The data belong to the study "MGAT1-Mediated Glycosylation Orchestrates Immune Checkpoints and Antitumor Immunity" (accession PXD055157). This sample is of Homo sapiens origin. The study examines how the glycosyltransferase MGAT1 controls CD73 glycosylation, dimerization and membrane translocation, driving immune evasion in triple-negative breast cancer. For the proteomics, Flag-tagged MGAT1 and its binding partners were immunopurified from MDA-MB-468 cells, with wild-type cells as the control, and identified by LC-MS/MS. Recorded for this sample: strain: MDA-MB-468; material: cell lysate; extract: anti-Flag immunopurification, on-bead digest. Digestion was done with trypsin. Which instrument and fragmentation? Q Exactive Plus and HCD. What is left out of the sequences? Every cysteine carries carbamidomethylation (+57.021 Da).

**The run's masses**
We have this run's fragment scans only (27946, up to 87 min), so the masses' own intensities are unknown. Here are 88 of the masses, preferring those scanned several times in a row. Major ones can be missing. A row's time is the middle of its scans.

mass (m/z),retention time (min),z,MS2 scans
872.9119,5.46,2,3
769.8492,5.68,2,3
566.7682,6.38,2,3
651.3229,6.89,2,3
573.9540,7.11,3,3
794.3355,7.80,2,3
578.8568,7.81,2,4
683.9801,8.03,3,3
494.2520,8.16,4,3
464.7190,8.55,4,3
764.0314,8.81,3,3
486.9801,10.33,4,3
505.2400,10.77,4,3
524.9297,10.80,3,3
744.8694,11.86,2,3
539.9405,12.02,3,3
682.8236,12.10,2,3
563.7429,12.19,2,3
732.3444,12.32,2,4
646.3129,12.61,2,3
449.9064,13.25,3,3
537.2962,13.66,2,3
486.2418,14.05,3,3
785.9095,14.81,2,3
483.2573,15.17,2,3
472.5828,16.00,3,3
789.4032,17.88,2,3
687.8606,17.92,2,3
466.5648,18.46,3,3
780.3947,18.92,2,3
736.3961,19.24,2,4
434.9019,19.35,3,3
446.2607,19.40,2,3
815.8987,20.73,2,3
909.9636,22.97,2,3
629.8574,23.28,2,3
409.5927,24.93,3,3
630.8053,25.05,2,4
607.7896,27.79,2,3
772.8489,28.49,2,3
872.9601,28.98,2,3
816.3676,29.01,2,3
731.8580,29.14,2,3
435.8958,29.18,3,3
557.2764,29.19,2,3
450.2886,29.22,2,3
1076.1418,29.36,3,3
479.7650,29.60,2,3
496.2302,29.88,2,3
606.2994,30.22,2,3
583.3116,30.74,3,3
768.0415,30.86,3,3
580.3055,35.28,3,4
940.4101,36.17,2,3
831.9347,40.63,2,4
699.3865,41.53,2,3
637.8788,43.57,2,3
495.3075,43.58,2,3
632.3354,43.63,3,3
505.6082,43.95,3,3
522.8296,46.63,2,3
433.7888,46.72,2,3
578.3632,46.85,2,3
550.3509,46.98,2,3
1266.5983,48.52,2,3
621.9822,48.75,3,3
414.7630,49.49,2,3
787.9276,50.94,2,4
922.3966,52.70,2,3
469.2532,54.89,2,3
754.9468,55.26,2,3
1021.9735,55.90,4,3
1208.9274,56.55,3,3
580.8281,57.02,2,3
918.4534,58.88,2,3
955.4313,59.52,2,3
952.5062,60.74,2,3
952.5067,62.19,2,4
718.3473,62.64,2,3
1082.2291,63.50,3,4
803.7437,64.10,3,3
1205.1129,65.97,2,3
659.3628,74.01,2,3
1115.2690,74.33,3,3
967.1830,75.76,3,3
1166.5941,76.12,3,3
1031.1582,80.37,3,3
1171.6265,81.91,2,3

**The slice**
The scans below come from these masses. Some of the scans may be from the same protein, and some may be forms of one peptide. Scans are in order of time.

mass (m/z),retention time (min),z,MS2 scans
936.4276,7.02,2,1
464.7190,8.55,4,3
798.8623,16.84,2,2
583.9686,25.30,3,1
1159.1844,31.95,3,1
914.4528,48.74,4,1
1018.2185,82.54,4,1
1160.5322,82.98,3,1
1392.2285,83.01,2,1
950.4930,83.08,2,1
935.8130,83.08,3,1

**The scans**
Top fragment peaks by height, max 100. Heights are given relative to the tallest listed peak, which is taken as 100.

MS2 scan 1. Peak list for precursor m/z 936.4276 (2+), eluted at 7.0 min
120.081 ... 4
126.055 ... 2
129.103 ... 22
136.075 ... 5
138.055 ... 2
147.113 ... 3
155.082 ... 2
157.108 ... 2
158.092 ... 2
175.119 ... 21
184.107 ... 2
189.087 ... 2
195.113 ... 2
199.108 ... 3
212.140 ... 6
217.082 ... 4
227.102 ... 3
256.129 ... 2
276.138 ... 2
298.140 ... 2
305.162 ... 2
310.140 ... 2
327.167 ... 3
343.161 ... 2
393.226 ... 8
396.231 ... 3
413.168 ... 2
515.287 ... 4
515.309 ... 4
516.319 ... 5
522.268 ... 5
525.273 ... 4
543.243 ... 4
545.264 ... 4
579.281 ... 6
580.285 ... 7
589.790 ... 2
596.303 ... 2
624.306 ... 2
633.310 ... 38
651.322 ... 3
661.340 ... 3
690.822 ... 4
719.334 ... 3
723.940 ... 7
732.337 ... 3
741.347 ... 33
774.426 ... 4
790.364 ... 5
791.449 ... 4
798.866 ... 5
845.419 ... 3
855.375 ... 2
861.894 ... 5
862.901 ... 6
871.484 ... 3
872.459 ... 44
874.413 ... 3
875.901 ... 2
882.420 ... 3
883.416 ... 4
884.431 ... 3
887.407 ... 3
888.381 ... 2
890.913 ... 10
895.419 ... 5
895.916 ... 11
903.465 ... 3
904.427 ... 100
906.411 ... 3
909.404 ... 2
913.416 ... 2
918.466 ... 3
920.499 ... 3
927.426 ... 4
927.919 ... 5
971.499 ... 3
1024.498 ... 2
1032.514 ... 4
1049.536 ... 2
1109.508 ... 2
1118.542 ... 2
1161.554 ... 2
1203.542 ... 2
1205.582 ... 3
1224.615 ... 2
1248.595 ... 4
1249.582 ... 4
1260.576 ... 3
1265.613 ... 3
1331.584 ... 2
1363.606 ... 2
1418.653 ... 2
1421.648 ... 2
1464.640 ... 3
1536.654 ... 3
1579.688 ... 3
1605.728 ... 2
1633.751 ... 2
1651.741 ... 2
Fragment annotation: 120.081 Imm-F, 157.108 y1-H2O, 158.092 y1-NH3, 175.119 y1, 212.140 b2-CH4SO, 276.138 b2, 305.162 y2-NH3, 327.167 b3-CH4SO, 393.226 y3, 522.268 y4, 525.273 y8(2+), 543.243 b5-CH4SO, 589.790 y9(2+), 624.306 y10-H2O(2+), 633.310 y10(2+), 661.340 y5-NH3, 690.822 y11(2+), 732.337 y12-H2O(2+), 741.347 y12(2+), 774.426 y6-NH3, 791.449 y6, 798.866 y13(2+), 862.901 y14(2+), 903.465 y7-NH3, 904.427 precursor-CH4SO(2+), 920.499 y7, 927.426 precursor-H2O(2+), 927.919 precursor-NH3(2+), 1032.514 y8-NH3, 1049.536 y8, 1161.554 y9-NH3, 1248.595 y10-NH3, 1265.613 y10, 1363.606 y11-NH3, 1579.688 y13-NH3
Shortlist:
#1 M[+15.9949]KDTDSEEEIREAFR	firm, 99%

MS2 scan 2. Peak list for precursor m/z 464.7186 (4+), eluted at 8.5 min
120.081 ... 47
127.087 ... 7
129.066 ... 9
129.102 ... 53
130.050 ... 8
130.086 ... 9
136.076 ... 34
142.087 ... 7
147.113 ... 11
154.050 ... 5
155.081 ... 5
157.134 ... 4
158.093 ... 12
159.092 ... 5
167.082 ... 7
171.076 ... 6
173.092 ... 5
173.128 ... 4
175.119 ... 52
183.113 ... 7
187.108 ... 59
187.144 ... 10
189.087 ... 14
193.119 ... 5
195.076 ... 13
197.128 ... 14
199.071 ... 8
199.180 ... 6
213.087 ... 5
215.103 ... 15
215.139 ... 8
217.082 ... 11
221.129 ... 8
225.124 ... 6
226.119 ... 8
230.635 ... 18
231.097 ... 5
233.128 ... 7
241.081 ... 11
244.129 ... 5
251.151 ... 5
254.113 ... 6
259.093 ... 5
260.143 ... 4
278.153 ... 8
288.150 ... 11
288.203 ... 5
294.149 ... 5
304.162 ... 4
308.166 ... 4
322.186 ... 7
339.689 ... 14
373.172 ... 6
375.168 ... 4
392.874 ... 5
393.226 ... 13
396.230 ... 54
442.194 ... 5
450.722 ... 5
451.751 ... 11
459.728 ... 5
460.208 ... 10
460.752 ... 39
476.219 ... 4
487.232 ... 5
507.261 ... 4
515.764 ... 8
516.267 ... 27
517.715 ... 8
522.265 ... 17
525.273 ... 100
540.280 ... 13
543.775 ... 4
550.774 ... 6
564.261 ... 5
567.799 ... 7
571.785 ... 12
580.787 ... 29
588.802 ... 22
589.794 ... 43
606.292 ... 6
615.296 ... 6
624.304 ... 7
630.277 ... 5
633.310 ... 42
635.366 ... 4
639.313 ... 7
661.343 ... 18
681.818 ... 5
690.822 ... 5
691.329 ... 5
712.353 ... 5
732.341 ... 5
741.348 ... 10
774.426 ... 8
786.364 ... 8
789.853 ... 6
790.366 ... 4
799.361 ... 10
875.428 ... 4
Against scan 1, this peptide measures about 16.00 Da lighter. The peaks in common include scan 1's y1, y3, y4, y8(2+), y9(2+), y10(2+), y11(2+) and y12(2+). Shifted by that mass: scan 1's b2 to 260.143.
Fragment annotation: 120.081 Imm-F, 158.093 y1-NH3, 175.119 y1, 189.087 DT-CO internal, 199.071 DT-H2O internal, 217.082 DT internal, 231.097 EE-CO internal, 241.081 EE-H2O internal, 244.129 KD internal, 259.093 EE internal, 260.143 b2, 322.186 y2, 339.689 y5(2+), 375.168 b3, 393.226 y3, 396.230 y6(2+), 451.751 y7-H2O(2+), 460.752 y7(2+), 476.219 b4, 516.267 y8-H2O(2+), 522.265 y4, 525.273 y8(2+), 580.787 y9-H2O(2+), 589.794 y9(2+), 624.304 y10-H2O(2+), 633.310 y10(2+), 661.343 y5-NH3, 681.818 y11-H2O(2+), 690.822 y11(2+), 691.329 y11(2+) iso1, 732.341 y12-H2O(2+), 741.348 y12(2+), 774.426 y6-NH3, 789.853 y13-H2O(2+)
Shortlist:
#1 MKDTDSEEEIREAFR	firm, 99%

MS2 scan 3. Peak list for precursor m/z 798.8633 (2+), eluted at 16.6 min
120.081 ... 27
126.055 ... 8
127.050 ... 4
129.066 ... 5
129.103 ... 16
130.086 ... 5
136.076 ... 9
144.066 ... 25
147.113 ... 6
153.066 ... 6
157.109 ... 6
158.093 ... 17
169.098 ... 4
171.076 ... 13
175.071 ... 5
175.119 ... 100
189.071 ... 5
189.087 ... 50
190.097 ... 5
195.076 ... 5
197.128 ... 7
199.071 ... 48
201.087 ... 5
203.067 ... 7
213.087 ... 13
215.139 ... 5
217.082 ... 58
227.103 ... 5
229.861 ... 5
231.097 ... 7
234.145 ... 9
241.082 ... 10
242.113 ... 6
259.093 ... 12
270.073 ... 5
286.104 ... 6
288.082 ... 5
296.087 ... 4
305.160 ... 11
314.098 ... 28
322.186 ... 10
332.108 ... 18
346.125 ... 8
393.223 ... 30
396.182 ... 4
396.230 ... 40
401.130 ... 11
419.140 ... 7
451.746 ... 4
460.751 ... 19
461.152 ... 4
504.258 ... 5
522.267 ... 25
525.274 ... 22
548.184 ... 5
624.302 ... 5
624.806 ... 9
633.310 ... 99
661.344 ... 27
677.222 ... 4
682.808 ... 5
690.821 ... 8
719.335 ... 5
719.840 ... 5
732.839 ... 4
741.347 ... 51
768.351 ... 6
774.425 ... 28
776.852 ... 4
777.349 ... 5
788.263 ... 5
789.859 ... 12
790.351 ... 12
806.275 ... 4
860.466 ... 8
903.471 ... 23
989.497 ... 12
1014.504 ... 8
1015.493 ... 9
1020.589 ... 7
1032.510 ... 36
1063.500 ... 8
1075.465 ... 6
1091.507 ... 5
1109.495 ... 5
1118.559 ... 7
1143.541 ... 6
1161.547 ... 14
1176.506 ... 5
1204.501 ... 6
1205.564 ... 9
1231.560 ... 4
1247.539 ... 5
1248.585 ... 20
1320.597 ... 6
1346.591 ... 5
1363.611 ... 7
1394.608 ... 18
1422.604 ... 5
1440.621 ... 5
Against scan 2, this peptide measures about 259.13 Da lighter. Shared peaks include that scan's y3, y4, y6(2+), y7(2+), y8(2+), y10(2+), y11(2+) and y12(2+). Moved by the same mass: scan 2's b4 to 217.082 (b2 here).
Fragment annotation: 120.081 Imm-F, 157.109 y1-H2O, 158.093 y1-NH3, 175.071 DS-CO internal, 175.119 y1, 189.087 a2, 199.071 b2-H2O, 201.087 EA internal, 203.067 DS internal, 217.082 b2, 231.097 EE-CO internal, 241.082 EE-H2O internal, 259.093 EE internal, 305.160 y2-NH3, 314.098 b3-H2O, 322.186 y2, 332.108 b3, 346.125 SEE internal, 393.223 y3, 396.230 y6(2+), 401.130 b4-H2O, 419.140 b4, 451.746 y7-H2O(2+), 460.751 y7(2+), 461.152 DSEE internal, 504.258 y4-H2O, 522.267 y4, 525.274 y8(2+), 548.184 b5, 624.302 y10-H2O(2+), 633.310 y10(2+), 661.344 y5-NH3, 677.222 b6, 690.821 y11(2+), 732.839 y12-NH3(2+), 741.347 y12(2+), 774.425 y6-NH3, 788.263 b7-H2O, 789.859 precursor-H2O(2+), 790.351 precursor-NH3(2+), 806.275 b7, 903.471 y7-NH3, 1032.510 y8-NH3, 1075.465 b9, 1161.547 y9-NH3, 1176.506 a10, 1204.501 b10, 1248.585 y10-NH3, 1363.611 y11-NH3, 1394.608 a12, 1422.604 b12
Shortlist:
#1 DTDSEEEIREAFR	firm, 99%

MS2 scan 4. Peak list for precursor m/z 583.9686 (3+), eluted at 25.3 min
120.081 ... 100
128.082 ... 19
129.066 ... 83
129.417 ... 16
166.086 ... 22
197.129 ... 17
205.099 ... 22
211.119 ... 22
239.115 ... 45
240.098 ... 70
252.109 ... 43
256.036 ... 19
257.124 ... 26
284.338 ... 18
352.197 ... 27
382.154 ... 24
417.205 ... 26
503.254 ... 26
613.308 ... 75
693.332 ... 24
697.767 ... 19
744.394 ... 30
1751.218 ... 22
Fragment annotation: 120.081 Imm-F, 239.115 b2-H2O, 240.098 b2-NH3, 257.124 b2, 613.308 y5
Shortlist:
#1 QQPPWKDEKHPGFR	tentative, 60%
#2 HGQALGELAEQLEQAR	speculative, 15%
#3 something unlisted	speculative, 25%
Different peptides fit this precursor.

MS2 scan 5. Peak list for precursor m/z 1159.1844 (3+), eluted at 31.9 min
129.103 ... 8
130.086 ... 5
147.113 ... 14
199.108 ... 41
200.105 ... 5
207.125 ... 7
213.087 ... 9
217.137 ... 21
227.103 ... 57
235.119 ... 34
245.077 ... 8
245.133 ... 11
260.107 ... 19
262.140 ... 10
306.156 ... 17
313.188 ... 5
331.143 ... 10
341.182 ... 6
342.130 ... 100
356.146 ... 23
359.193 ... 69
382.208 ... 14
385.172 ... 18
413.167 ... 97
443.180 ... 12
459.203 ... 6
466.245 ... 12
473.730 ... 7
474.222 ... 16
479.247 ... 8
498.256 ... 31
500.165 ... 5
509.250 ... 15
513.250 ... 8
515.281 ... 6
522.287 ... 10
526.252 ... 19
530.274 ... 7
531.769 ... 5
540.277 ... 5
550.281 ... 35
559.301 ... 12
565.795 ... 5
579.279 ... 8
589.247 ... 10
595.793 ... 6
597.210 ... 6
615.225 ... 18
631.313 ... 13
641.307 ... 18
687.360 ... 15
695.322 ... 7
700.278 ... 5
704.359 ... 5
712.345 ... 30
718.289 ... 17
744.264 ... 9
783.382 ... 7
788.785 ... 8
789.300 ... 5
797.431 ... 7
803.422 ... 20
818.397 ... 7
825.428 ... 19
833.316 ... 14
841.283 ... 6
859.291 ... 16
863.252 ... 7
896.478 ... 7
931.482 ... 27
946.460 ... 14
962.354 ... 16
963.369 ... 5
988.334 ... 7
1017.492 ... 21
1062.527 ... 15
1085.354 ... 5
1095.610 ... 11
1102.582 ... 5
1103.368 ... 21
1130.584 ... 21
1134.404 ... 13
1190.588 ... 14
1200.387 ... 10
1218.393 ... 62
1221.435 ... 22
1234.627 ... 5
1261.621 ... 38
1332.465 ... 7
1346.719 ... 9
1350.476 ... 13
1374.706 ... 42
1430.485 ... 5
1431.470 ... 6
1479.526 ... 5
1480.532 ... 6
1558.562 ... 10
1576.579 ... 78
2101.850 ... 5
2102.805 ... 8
Fragment annotation: 129.103 y1-H2O, 130.086 y1-NH3, 147.113 y1, 217.137 a2, 245.133 b2, 262.140 y2, 306.156 PHA internal, 313.188 QAI internal, 331.143 MQA internal, 341.182 y3-H2O, 342.130 PED internal, 356.146 PEE internal, 359.193 y3, 382.208 PGVQ internal, 413.167 PEDA internal, 443.180 PEES internal, 459.203 QMQA internal, 466.245 b9(2+), 474.222 y4, 479.247 b4, 513.250 PGVQM internal, 522.287 a5, 526.252 PEDAI internal, 531.769 b10(2+), 550.281 b5, 559.301 PHAPGV internal, 589.247 y5, 595.793 b11(2+), 615.225 PEESGD internal, 631.313 b12(2+), 641.307 PGVQMQ internal, 700.278 y6-H2O, 704.359 b7, 718.289 y6, 788.785 y14(2+), 803.422 b8, 833.316 y7, 931.482 b9, 962.354 y8, 1062.527 b10, 1134.404 y10, 1190.588 b11, 1221.435 y11, 1261.621 b12, 1332.465 y12-H2O, 1350.476 y12, 1374.706 b13, 1479.526 y13, 1480.532 y13 iso1, 1558.562 y14-H2O, 1576.579 y14, 2101.850 y19
Shortlist:
#1 MLPHAPGVQMQAIPEDAIPEESGDEDEDDPDK	firm, 99%

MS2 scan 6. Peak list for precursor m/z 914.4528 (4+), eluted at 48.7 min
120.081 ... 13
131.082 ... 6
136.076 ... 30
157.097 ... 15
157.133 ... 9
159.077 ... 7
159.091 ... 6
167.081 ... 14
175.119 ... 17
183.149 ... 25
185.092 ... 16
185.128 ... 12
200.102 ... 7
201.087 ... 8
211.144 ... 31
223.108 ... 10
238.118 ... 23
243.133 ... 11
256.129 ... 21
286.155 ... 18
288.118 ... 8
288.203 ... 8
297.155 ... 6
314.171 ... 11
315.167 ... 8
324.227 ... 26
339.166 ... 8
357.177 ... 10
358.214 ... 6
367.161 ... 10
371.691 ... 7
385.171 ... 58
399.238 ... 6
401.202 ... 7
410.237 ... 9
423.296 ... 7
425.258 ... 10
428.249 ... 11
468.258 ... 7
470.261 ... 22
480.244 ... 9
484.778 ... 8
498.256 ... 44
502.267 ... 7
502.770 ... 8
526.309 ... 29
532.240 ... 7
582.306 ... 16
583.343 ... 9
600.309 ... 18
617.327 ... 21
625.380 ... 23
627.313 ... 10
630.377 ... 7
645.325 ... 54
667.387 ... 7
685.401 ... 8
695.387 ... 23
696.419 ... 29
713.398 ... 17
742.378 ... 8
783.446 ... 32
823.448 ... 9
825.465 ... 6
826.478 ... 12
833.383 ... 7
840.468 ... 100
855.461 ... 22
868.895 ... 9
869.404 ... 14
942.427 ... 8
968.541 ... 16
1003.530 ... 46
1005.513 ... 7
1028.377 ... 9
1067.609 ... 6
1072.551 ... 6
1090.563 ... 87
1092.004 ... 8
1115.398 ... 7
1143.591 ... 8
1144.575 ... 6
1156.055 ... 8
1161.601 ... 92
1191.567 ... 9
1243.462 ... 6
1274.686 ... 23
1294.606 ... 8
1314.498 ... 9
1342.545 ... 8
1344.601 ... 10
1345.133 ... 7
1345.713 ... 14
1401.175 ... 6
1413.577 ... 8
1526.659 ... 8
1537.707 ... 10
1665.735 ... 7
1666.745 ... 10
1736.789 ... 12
Fragment annotation: nothing assigned
Shortlist: no peptide assigned

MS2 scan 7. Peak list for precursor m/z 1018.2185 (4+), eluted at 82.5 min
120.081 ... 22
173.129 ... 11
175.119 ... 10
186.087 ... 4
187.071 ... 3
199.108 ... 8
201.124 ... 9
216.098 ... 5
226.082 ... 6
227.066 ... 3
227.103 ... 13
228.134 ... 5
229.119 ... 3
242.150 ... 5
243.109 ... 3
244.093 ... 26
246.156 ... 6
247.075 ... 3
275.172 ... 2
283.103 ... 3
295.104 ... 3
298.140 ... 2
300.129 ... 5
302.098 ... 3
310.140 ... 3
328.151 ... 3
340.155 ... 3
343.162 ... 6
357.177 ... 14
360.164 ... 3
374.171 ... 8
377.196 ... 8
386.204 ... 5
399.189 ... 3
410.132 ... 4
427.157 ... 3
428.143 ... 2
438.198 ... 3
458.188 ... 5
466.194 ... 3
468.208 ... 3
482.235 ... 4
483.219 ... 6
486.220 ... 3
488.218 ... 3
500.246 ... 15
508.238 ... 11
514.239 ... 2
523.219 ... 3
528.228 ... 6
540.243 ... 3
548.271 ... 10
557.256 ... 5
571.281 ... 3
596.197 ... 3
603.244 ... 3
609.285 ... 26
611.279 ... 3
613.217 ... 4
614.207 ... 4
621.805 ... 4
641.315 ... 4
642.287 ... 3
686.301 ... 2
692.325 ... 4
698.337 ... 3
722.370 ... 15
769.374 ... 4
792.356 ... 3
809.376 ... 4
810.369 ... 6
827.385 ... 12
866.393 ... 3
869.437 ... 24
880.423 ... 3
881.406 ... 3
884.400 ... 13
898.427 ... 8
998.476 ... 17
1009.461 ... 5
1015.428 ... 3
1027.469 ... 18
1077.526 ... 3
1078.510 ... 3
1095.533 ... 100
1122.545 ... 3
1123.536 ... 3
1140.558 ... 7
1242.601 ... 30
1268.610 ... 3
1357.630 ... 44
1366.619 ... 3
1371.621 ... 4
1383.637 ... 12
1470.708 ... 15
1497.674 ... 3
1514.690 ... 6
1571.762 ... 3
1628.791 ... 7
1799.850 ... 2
Fragment annotation: 120.081 Imm-F, 173.129 a2, 175.119 y1, 186.087 GQ internal, 187.071 DA internal, 199.108 PT internal, 201.124 b2, 216.098 QD-CO internal, 227.103 PE internal, 228.134 IN internal, 229.119 EV internal, 242.150 LQ internal, 243.109 QN internal, 244.093 QD internal, 246.156 y2, 247.075 DM internal, 300.129 GQN internal, 302.098 DAD internal, 310.140 PTE-H2O internal, 328.151 PTE internal, 343.162 NEV internal, 357.177 LQD internal, 374.171 FPE internal, 377.196 y3, 386.204 b4, 399.189 PTEA internal, 458.188 NEVD internal, 482.235 b5-H2O, 483.219 b5-NH3, 486.220 ELQD internal, 488.218 LQDM internal, 500.246 b5, 508.238 y4, 528.228 PTEAE internal, 548.271 y9(2+), 609.285 y5, 621.805 y10(2+), 641.315 PTEAEL internal, 722.370 y6, 809.376 b8-H2O, 810.369 b8-NH3, 827.385 b8, 869.437 y7, 880.423 b9-H2O, 881.406 b9-NH3, 898.427 b9, 998.476 y8, 1009.461 b10-H2O, 1027.469 b10, 1077.526 y9-H2O, 1078.510 y9-NH3, 1095.533 y9, 1122.545 b11-H2O, 1123.536 b11-NH3, 1140.558 b11, 1242.601 y10, 1268.610 b12, 1357.630 y11, 1366.619 b13-NH3, 1383.637 b13, 1470.708 y12, 1514.690 b14, 1571.762 y13, 1628.791 y14, 1799.850 y16
Shortlist:
#1 SLGQNPTEAELQDMINEVDADGNGTIDFPEFLTMMAR	firm, 99%

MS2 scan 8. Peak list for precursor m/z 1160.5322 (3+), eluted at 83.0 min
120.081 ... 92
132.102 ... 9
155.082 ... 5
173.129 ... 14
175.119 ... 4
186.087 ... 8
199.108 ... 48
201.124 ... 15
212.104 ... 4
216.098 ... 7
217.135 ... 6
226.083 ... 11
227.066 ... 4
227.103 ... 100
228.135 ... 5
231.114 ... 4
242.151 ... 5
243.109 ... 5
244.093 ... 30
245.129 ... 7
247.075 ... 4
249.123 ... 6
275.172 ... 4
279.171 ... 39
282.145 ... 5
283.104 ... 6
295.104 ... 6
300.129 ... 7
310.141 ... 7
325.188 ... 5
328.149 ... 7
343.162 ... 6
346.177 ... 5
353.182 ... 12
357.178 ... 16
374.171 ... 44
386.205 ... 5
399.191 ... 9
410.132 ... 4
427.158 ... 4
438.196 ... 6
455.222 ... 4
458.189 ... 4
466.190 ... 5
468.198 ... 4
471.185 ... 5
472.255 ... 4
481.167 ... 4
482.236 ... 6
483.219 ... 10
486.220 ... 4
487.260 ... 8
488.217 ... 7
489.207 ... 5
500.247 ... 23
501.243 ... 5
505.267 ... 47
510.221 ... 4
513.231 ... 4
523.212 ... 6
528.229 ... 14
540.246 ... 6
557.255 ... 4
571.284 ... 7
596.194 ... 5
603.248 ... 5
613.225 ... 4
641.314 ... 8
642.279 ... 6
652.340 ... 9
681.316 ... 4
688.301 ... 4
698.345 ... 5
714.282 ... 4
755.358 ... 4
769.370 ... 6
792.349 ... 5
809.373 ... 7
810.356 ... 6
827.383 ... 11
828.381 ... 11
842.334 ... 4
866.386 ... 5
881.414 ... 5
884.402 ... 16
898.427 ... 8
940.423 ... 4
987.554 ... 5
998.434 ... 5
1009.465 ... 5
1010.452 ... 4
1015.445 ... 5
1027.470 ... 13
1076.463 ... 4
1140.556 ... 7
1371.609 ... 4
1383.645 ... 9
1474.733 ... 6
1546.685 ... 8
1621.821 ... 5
Compared with scan 7, the neutral mass is about 590.27 Da lighter. The peaks in common include that scan's b2, b4, b5, b8, b9, b10, b11 and b13. Shifted by that mass: that scan's y6 to 132.102 (y1 here), y7 to 279.171 (y2 here), y9 to 505.267 (y4 here), y10 to 652.340 (y5 here).
Fragment annotation: 120.081 Imm-F, 132.102 y1, 173.129 a2, 201.124 b2, 244.093 ADG internal, 279.171 y2, 300.129 GQN internal, 310.141 PTE-H2O internal, 328.149 PTE internal, 343.162 NEV internal, 357.178 LQD internal, 374.171 FPE internal, 386.205 b4, 399.191 PTEA internal, 458.189 NEVD internal, 472.255 a5, 482.236 b5-H2O, 483.219 b5-NH3, 486.220 ELQD internal, 487.260 y4-H2O, 488.217 LQDM internal, 500.247 b5, 505.267 y4, 528.229 PTEAE internal, 641.314 PTEAEL internal, 652.340 y5, 681.316 b7-NH3, 698.345 b7, 809.373 b8-H2O, 827.383 b8, 828.381 b8 iso1, 898.427 b9, 1009.465 b10-H2O, 1010.452 b10-NH3, 1027.470 b10, 1140.556 b11, 1383.645 b13
Shortlist:
#1 SLGQNPTEAELQDMINEVDADGNGTIDFPEFL	good, 90%

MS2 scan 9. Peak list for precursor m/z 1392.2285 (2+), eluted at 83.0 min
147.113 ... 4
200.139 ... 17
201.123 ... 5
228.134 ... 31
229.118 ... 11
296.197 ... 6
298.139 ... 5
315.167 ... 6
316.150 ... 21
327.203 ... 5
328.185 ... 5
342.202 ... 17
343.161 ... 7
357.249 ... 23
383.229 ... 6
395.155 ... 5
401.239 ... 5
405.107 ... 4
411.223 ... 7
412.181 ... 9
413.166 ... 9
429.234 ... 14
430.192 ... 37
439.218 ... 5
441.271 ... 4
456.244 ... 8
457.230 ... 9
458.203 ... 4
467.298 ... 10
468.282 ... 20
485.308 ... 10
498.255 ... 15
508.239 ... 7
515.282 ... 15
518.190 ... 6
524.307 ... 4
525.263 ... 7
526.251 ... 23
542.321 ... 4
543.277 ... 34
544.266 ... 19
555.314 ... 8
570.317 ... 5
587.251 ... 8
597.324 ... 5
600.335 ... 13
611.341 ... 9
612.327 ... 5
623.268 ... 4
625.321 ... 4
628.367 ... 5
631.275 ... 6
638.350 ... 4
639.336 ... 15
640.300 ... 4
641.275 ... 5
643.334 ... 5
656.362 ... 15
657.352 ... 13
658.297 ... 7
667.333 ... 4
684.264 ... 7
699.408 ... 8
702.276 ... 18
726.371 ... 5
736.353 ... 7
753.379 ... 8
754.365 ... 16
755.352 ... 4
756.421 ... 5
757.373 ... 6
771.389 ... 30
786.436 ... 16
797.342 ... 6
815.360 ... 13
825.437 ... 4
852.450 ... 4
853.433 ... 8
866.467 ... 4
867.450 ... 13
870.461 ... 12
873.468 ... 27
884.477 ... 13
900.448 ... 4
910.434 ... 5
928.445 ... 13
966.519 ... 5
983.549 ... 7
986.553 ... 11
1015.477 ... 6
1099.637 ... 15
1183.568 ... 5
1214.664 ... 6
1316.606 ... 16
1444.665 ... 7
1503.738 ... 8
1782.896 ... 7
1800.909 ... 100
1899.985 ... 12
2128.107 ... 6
Fragment annotation: 147.113 y1, 200.139 a2, 201.123 LS internal, 228.134 b2, 229.118 DL internal, 298.139 b3-NH3, 315.167 b3, 316.150 LSD internal, 328.185 DLV internal, 342.202 DLI internal, 343.161 VDQ internal, 357.249 y3, 401.239 LLSS internal, 405.107 CED internal, 412.181 b4-H2O, 413.166 b4-NH3, 429.234 LSDL internal, 430.192 b4, 441.271 IDLV internal, 457.230 DLID internal, 467.298 y4-H2O, 468.282 y4-NH3, 485.308 y4, 515.282 a5, 518.190 LCED internal, 525.263 b5-H2O, 526.251 b5-NH3, 543.277 b5, 587.251 PSLCE internal, 600.335 y5, 628.367 a6, 638.350 b6-H2O, 639.336 b6-NH3, 656.362 b6, 699.408 y6, 702.276 PSLCED internal, 753.379 b7-H2O, 754.365 b7-NH3, 771.389 b7, 786.436 y7, 866.467 b8-H2O, 867.450 b8-NH3, 873.468 y8, 884.477 b8, 966.519 b9-NH3, 983.549 b9, 986.553 y9, 1099.637 y10, 1214.664 y11, 1503.738 y13, 1782.896 y16-H2O, 1800.909 y16, 1899.985 y17
Shortlist:
#1 NLSDLIDLVPSLCEDLLSSVDQPLK	firm, 99%

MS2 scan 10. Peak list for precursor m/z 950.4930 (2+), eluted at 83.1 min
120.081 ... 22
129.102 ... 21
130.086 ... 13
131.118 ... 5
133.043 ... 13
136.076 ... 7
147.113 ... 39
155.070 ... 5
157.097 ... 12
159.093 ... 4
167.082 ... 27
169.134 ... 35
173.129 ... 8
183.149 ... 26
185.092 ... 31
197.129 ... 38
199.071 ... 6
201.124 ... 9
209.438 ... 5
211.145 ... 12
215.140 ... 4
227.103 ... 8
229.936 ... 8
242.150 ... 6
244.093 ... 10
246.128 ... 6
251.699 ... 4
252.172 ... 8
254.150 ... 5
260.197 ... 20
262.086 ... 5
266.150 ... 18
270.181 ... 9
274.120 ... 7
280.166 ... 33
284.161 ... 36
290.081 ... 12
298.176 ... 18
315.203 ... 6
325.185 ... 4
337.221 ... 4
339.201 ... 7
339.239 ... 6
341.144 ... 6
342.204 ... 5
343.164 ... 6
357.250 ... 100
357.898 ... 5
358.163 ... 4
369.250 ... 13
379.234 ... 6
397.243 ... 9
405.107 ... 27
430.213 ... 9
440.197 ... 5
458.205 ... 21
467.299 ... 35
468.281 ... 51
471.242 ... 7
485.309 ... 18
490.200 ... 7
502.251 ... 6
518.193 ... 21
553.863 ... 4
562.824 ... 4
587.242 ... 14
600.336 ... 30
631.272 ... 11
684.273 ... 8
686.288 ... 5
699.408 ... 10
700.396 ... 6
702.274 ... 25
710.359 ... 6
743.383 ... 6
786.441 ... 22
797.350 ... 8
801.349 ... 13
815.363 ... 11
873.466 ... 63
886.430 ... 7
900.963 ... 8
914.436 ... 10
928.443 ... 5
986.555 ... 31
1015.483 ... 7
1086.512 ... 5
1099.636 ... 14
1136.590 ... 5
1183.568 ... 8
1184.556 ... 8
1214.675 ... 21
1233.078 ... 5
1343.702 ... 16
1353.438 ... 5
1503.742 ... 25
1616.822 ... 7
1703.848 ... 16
Relative to scan 9, this peptide measures about 883.47 Da lighter. Recurring here: scan 9's y5, y6, y7, y8, y9, y10, y11 and y13.
Fragment annotation: 129.102 y1-H2O, 130.086 y1-NH3, 133.043 Imm-C(cam), 147.113 y1, 157.097 PS-CO internal, 167.082 PS-H2O internal, 169.134 a2, 173.129 SL-CO internal, 183.149 PL-CO internal, 185.092 PS internal, 197.129 b2, 201.124 SL internal, 211.145 PL internal, 244.093 DQ internal, 246.128 LC-CO internal, 260.197 y2, 262.086 CE-CO internal, 266.150 b3-H2O, 274.120 LC internal, 280.166 PSL-H2O internal, 284.161 b3, 290.081 CE internal, 298.176 PSL internal, 339.201 QPL internal, 339.239 y3-H2O, 341.144 DQP internal, 342.204 DLL internal, 343.164 VDQ internal, 357.250 y3, 358.163 EDL internal, 369.250 a4, 379.234 b4-H2O, 397.243 b4, 405.107 CED internal, 458.205 PSLC internal, 467.299 y4-H2O, 468.281 y4-NH3, 471.242 EDLL internal, 485.309 y4, 490.200 SLCE internal, 518.193 LCED internal, 600.336 y5, 699.408 y6, 702.274 PSLCED internal, 786.441 y7, 801.349 b7, 873.466 y8, 886.430 a8, 900.963 y16(2+), 914.436 b8, 986.555 y9, 1099.636 y10, 1183.568 b11-H2O, 1214.675 y11, 1343.702 y12, 1503.742 y13, 1616.822 y14, 1703.848 y15
Shortlist:
#1 VPSLCEDLLSSVDQPLK	firm, 99%

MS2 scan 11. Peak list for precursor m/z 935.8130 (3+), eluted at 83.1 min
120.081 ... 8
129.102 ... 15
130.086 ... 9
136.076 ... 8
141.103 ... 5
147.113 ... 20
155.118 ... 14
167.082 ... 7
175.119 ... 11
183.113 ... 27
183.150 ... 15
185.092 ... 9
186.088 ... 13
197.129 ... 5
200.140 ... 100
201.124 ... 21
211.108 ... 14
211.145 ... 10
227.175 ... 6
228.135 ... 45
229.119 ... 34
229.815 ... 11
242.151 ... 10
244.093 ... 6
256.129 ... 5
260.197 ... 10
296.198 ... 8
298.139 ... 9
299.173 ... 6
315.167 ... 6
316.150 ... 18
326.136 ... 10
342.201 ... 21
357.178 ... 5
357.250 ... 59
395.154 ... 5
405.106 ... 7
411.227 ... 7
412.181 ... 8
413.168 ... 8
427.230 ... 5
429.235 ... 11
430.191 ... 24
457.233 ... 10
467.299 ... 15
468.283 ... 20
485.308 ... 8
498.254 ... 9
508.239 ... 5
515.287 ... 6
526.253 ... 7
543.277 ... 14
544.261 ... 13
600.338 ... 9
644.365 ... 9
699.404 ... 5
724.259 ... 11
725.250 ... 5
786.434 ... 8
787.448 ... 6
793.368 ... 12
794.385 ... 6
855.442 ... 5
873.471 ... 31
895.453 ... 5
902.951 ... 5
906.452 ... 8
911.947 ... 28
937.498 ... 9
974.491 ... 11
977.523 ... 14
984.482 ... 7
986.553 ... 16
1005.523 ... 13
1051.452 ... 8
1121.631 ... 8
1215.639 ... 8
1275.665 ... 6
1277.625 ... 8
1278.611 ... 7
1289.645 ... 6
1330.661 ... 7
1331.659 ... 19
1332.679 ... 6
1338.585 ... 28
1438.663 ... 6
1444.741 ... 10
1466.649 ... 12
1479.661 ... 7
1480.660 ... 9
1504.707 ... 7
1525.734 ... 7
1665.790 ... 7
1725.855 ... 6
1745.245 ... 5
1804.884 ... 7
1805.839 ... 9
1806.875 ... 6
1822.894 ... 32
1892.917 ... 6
Relative to scan 9, the neutral mass is about 21.97 Da heavier. Recurring here: that scan's y1, y3, y4, y5, y6, y7, y8 and y9. Moved by the same mass: that scan's y13 to 1525.734, y16 to 1822.894.
Fragment annotation: 129.102 y1-H2O, 130.086 y1-NH3, 147.113 y1, 167.082 PS-H2O internal, 183.113 LS-H2O internal, 183.150 PL-CO internal, 185.092 PS internal, 197.129 VP internal, 200.140 a2, 201.124 LS internal, 211.108 b2-NH3, 211.145 PL internal, 227.175 LI internal, 228.135 b2, 229.119 DL internal, 244.093 DQ internal, 260.197 y2, 298.139 b3-NH3, 315.167 b3, 316.150 LSD internal, 342.201 DLI internal, 357.250 y3, 412.181 b4-H2O, 413.168 b4-NH3, 429.235 LSDL internal, 430.191 b4, 457.233 DLID internal, 467.299 y4-H2O, 468.283 y4-NH3, 485.308 y4, 526.253 b5-NH3, 543.277 b5, 600.338 y5, 699.404 y6, 724.259 PSLCE[+21.9819]D internal, 786.434 y7, 873.471 y8, 902.951 y16-H2O(2+), 911.947 y16(2+), 986.553 y9, 1289.645 y23(2+), 1525.734 y13, 1725.855 y15, 1804.884 y16-H2O, 1805.839 y16-NH3, 1822.894 y16
Shortlist:
#1 NLSDLIDLVPSLCEDLLSSVDQPLK + a sodium ion in place of a proton (+21.982 Da) (site open)	good, 90%

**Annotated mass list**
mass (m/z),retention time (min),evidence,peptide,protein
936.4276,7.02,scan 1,M[+15.9949]KDTDSEEEIREAFR,CALM1
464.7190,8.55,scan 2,MKDTDSEEEIREAFR,CALM1
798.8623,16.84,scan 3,DTDSEEEIREAFR,CALM1
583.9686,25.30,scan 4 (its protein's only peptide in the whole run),QQPPWKDEKHPGFR (uncertain),"CRTC3, if the peptide is right (rests on one peptide)"
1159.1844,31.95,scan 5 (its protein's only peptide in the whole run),MLPHAPGVQMQAIPEDAIPEESGDEDEDDPDK,HDAC1 (rests on one peptide)
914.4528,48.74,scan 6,no label,-
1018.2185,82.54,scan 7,SLGQNPTEAELQDMINEVDADGNGTIDFPEFLTMMAR,CALM1
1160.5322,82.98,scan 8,SLGQNPTEAELQDMINEVDADGNGTIDFPEFL,CALM1
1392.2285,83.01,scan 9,NLSDLIDLVPSLCEDLLSSVDQPLK,CAPZB
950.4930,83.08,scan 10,VPSLCEDLLSSVDQPLK,CAPZB
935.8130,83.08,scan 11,NLSDLIDLVPSLCEDLLSSVDQPLK + a sodium ion in place of a proton (+21.982 Da) (site open),CAPZB

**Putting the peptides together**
- Scans 1, 2, 3, 7 and 8: 4 peptides of Calmodulin-1 (CALM1, P0DP23). These scans cover residues 39-75 and 77-91 of its 149 residues.
- Scans 9, 10 and 11: 2 peptides of F-actin-capping protein subunit beta (CAPZB, P47756). These scans cover residues 24-48 of its 272 residues.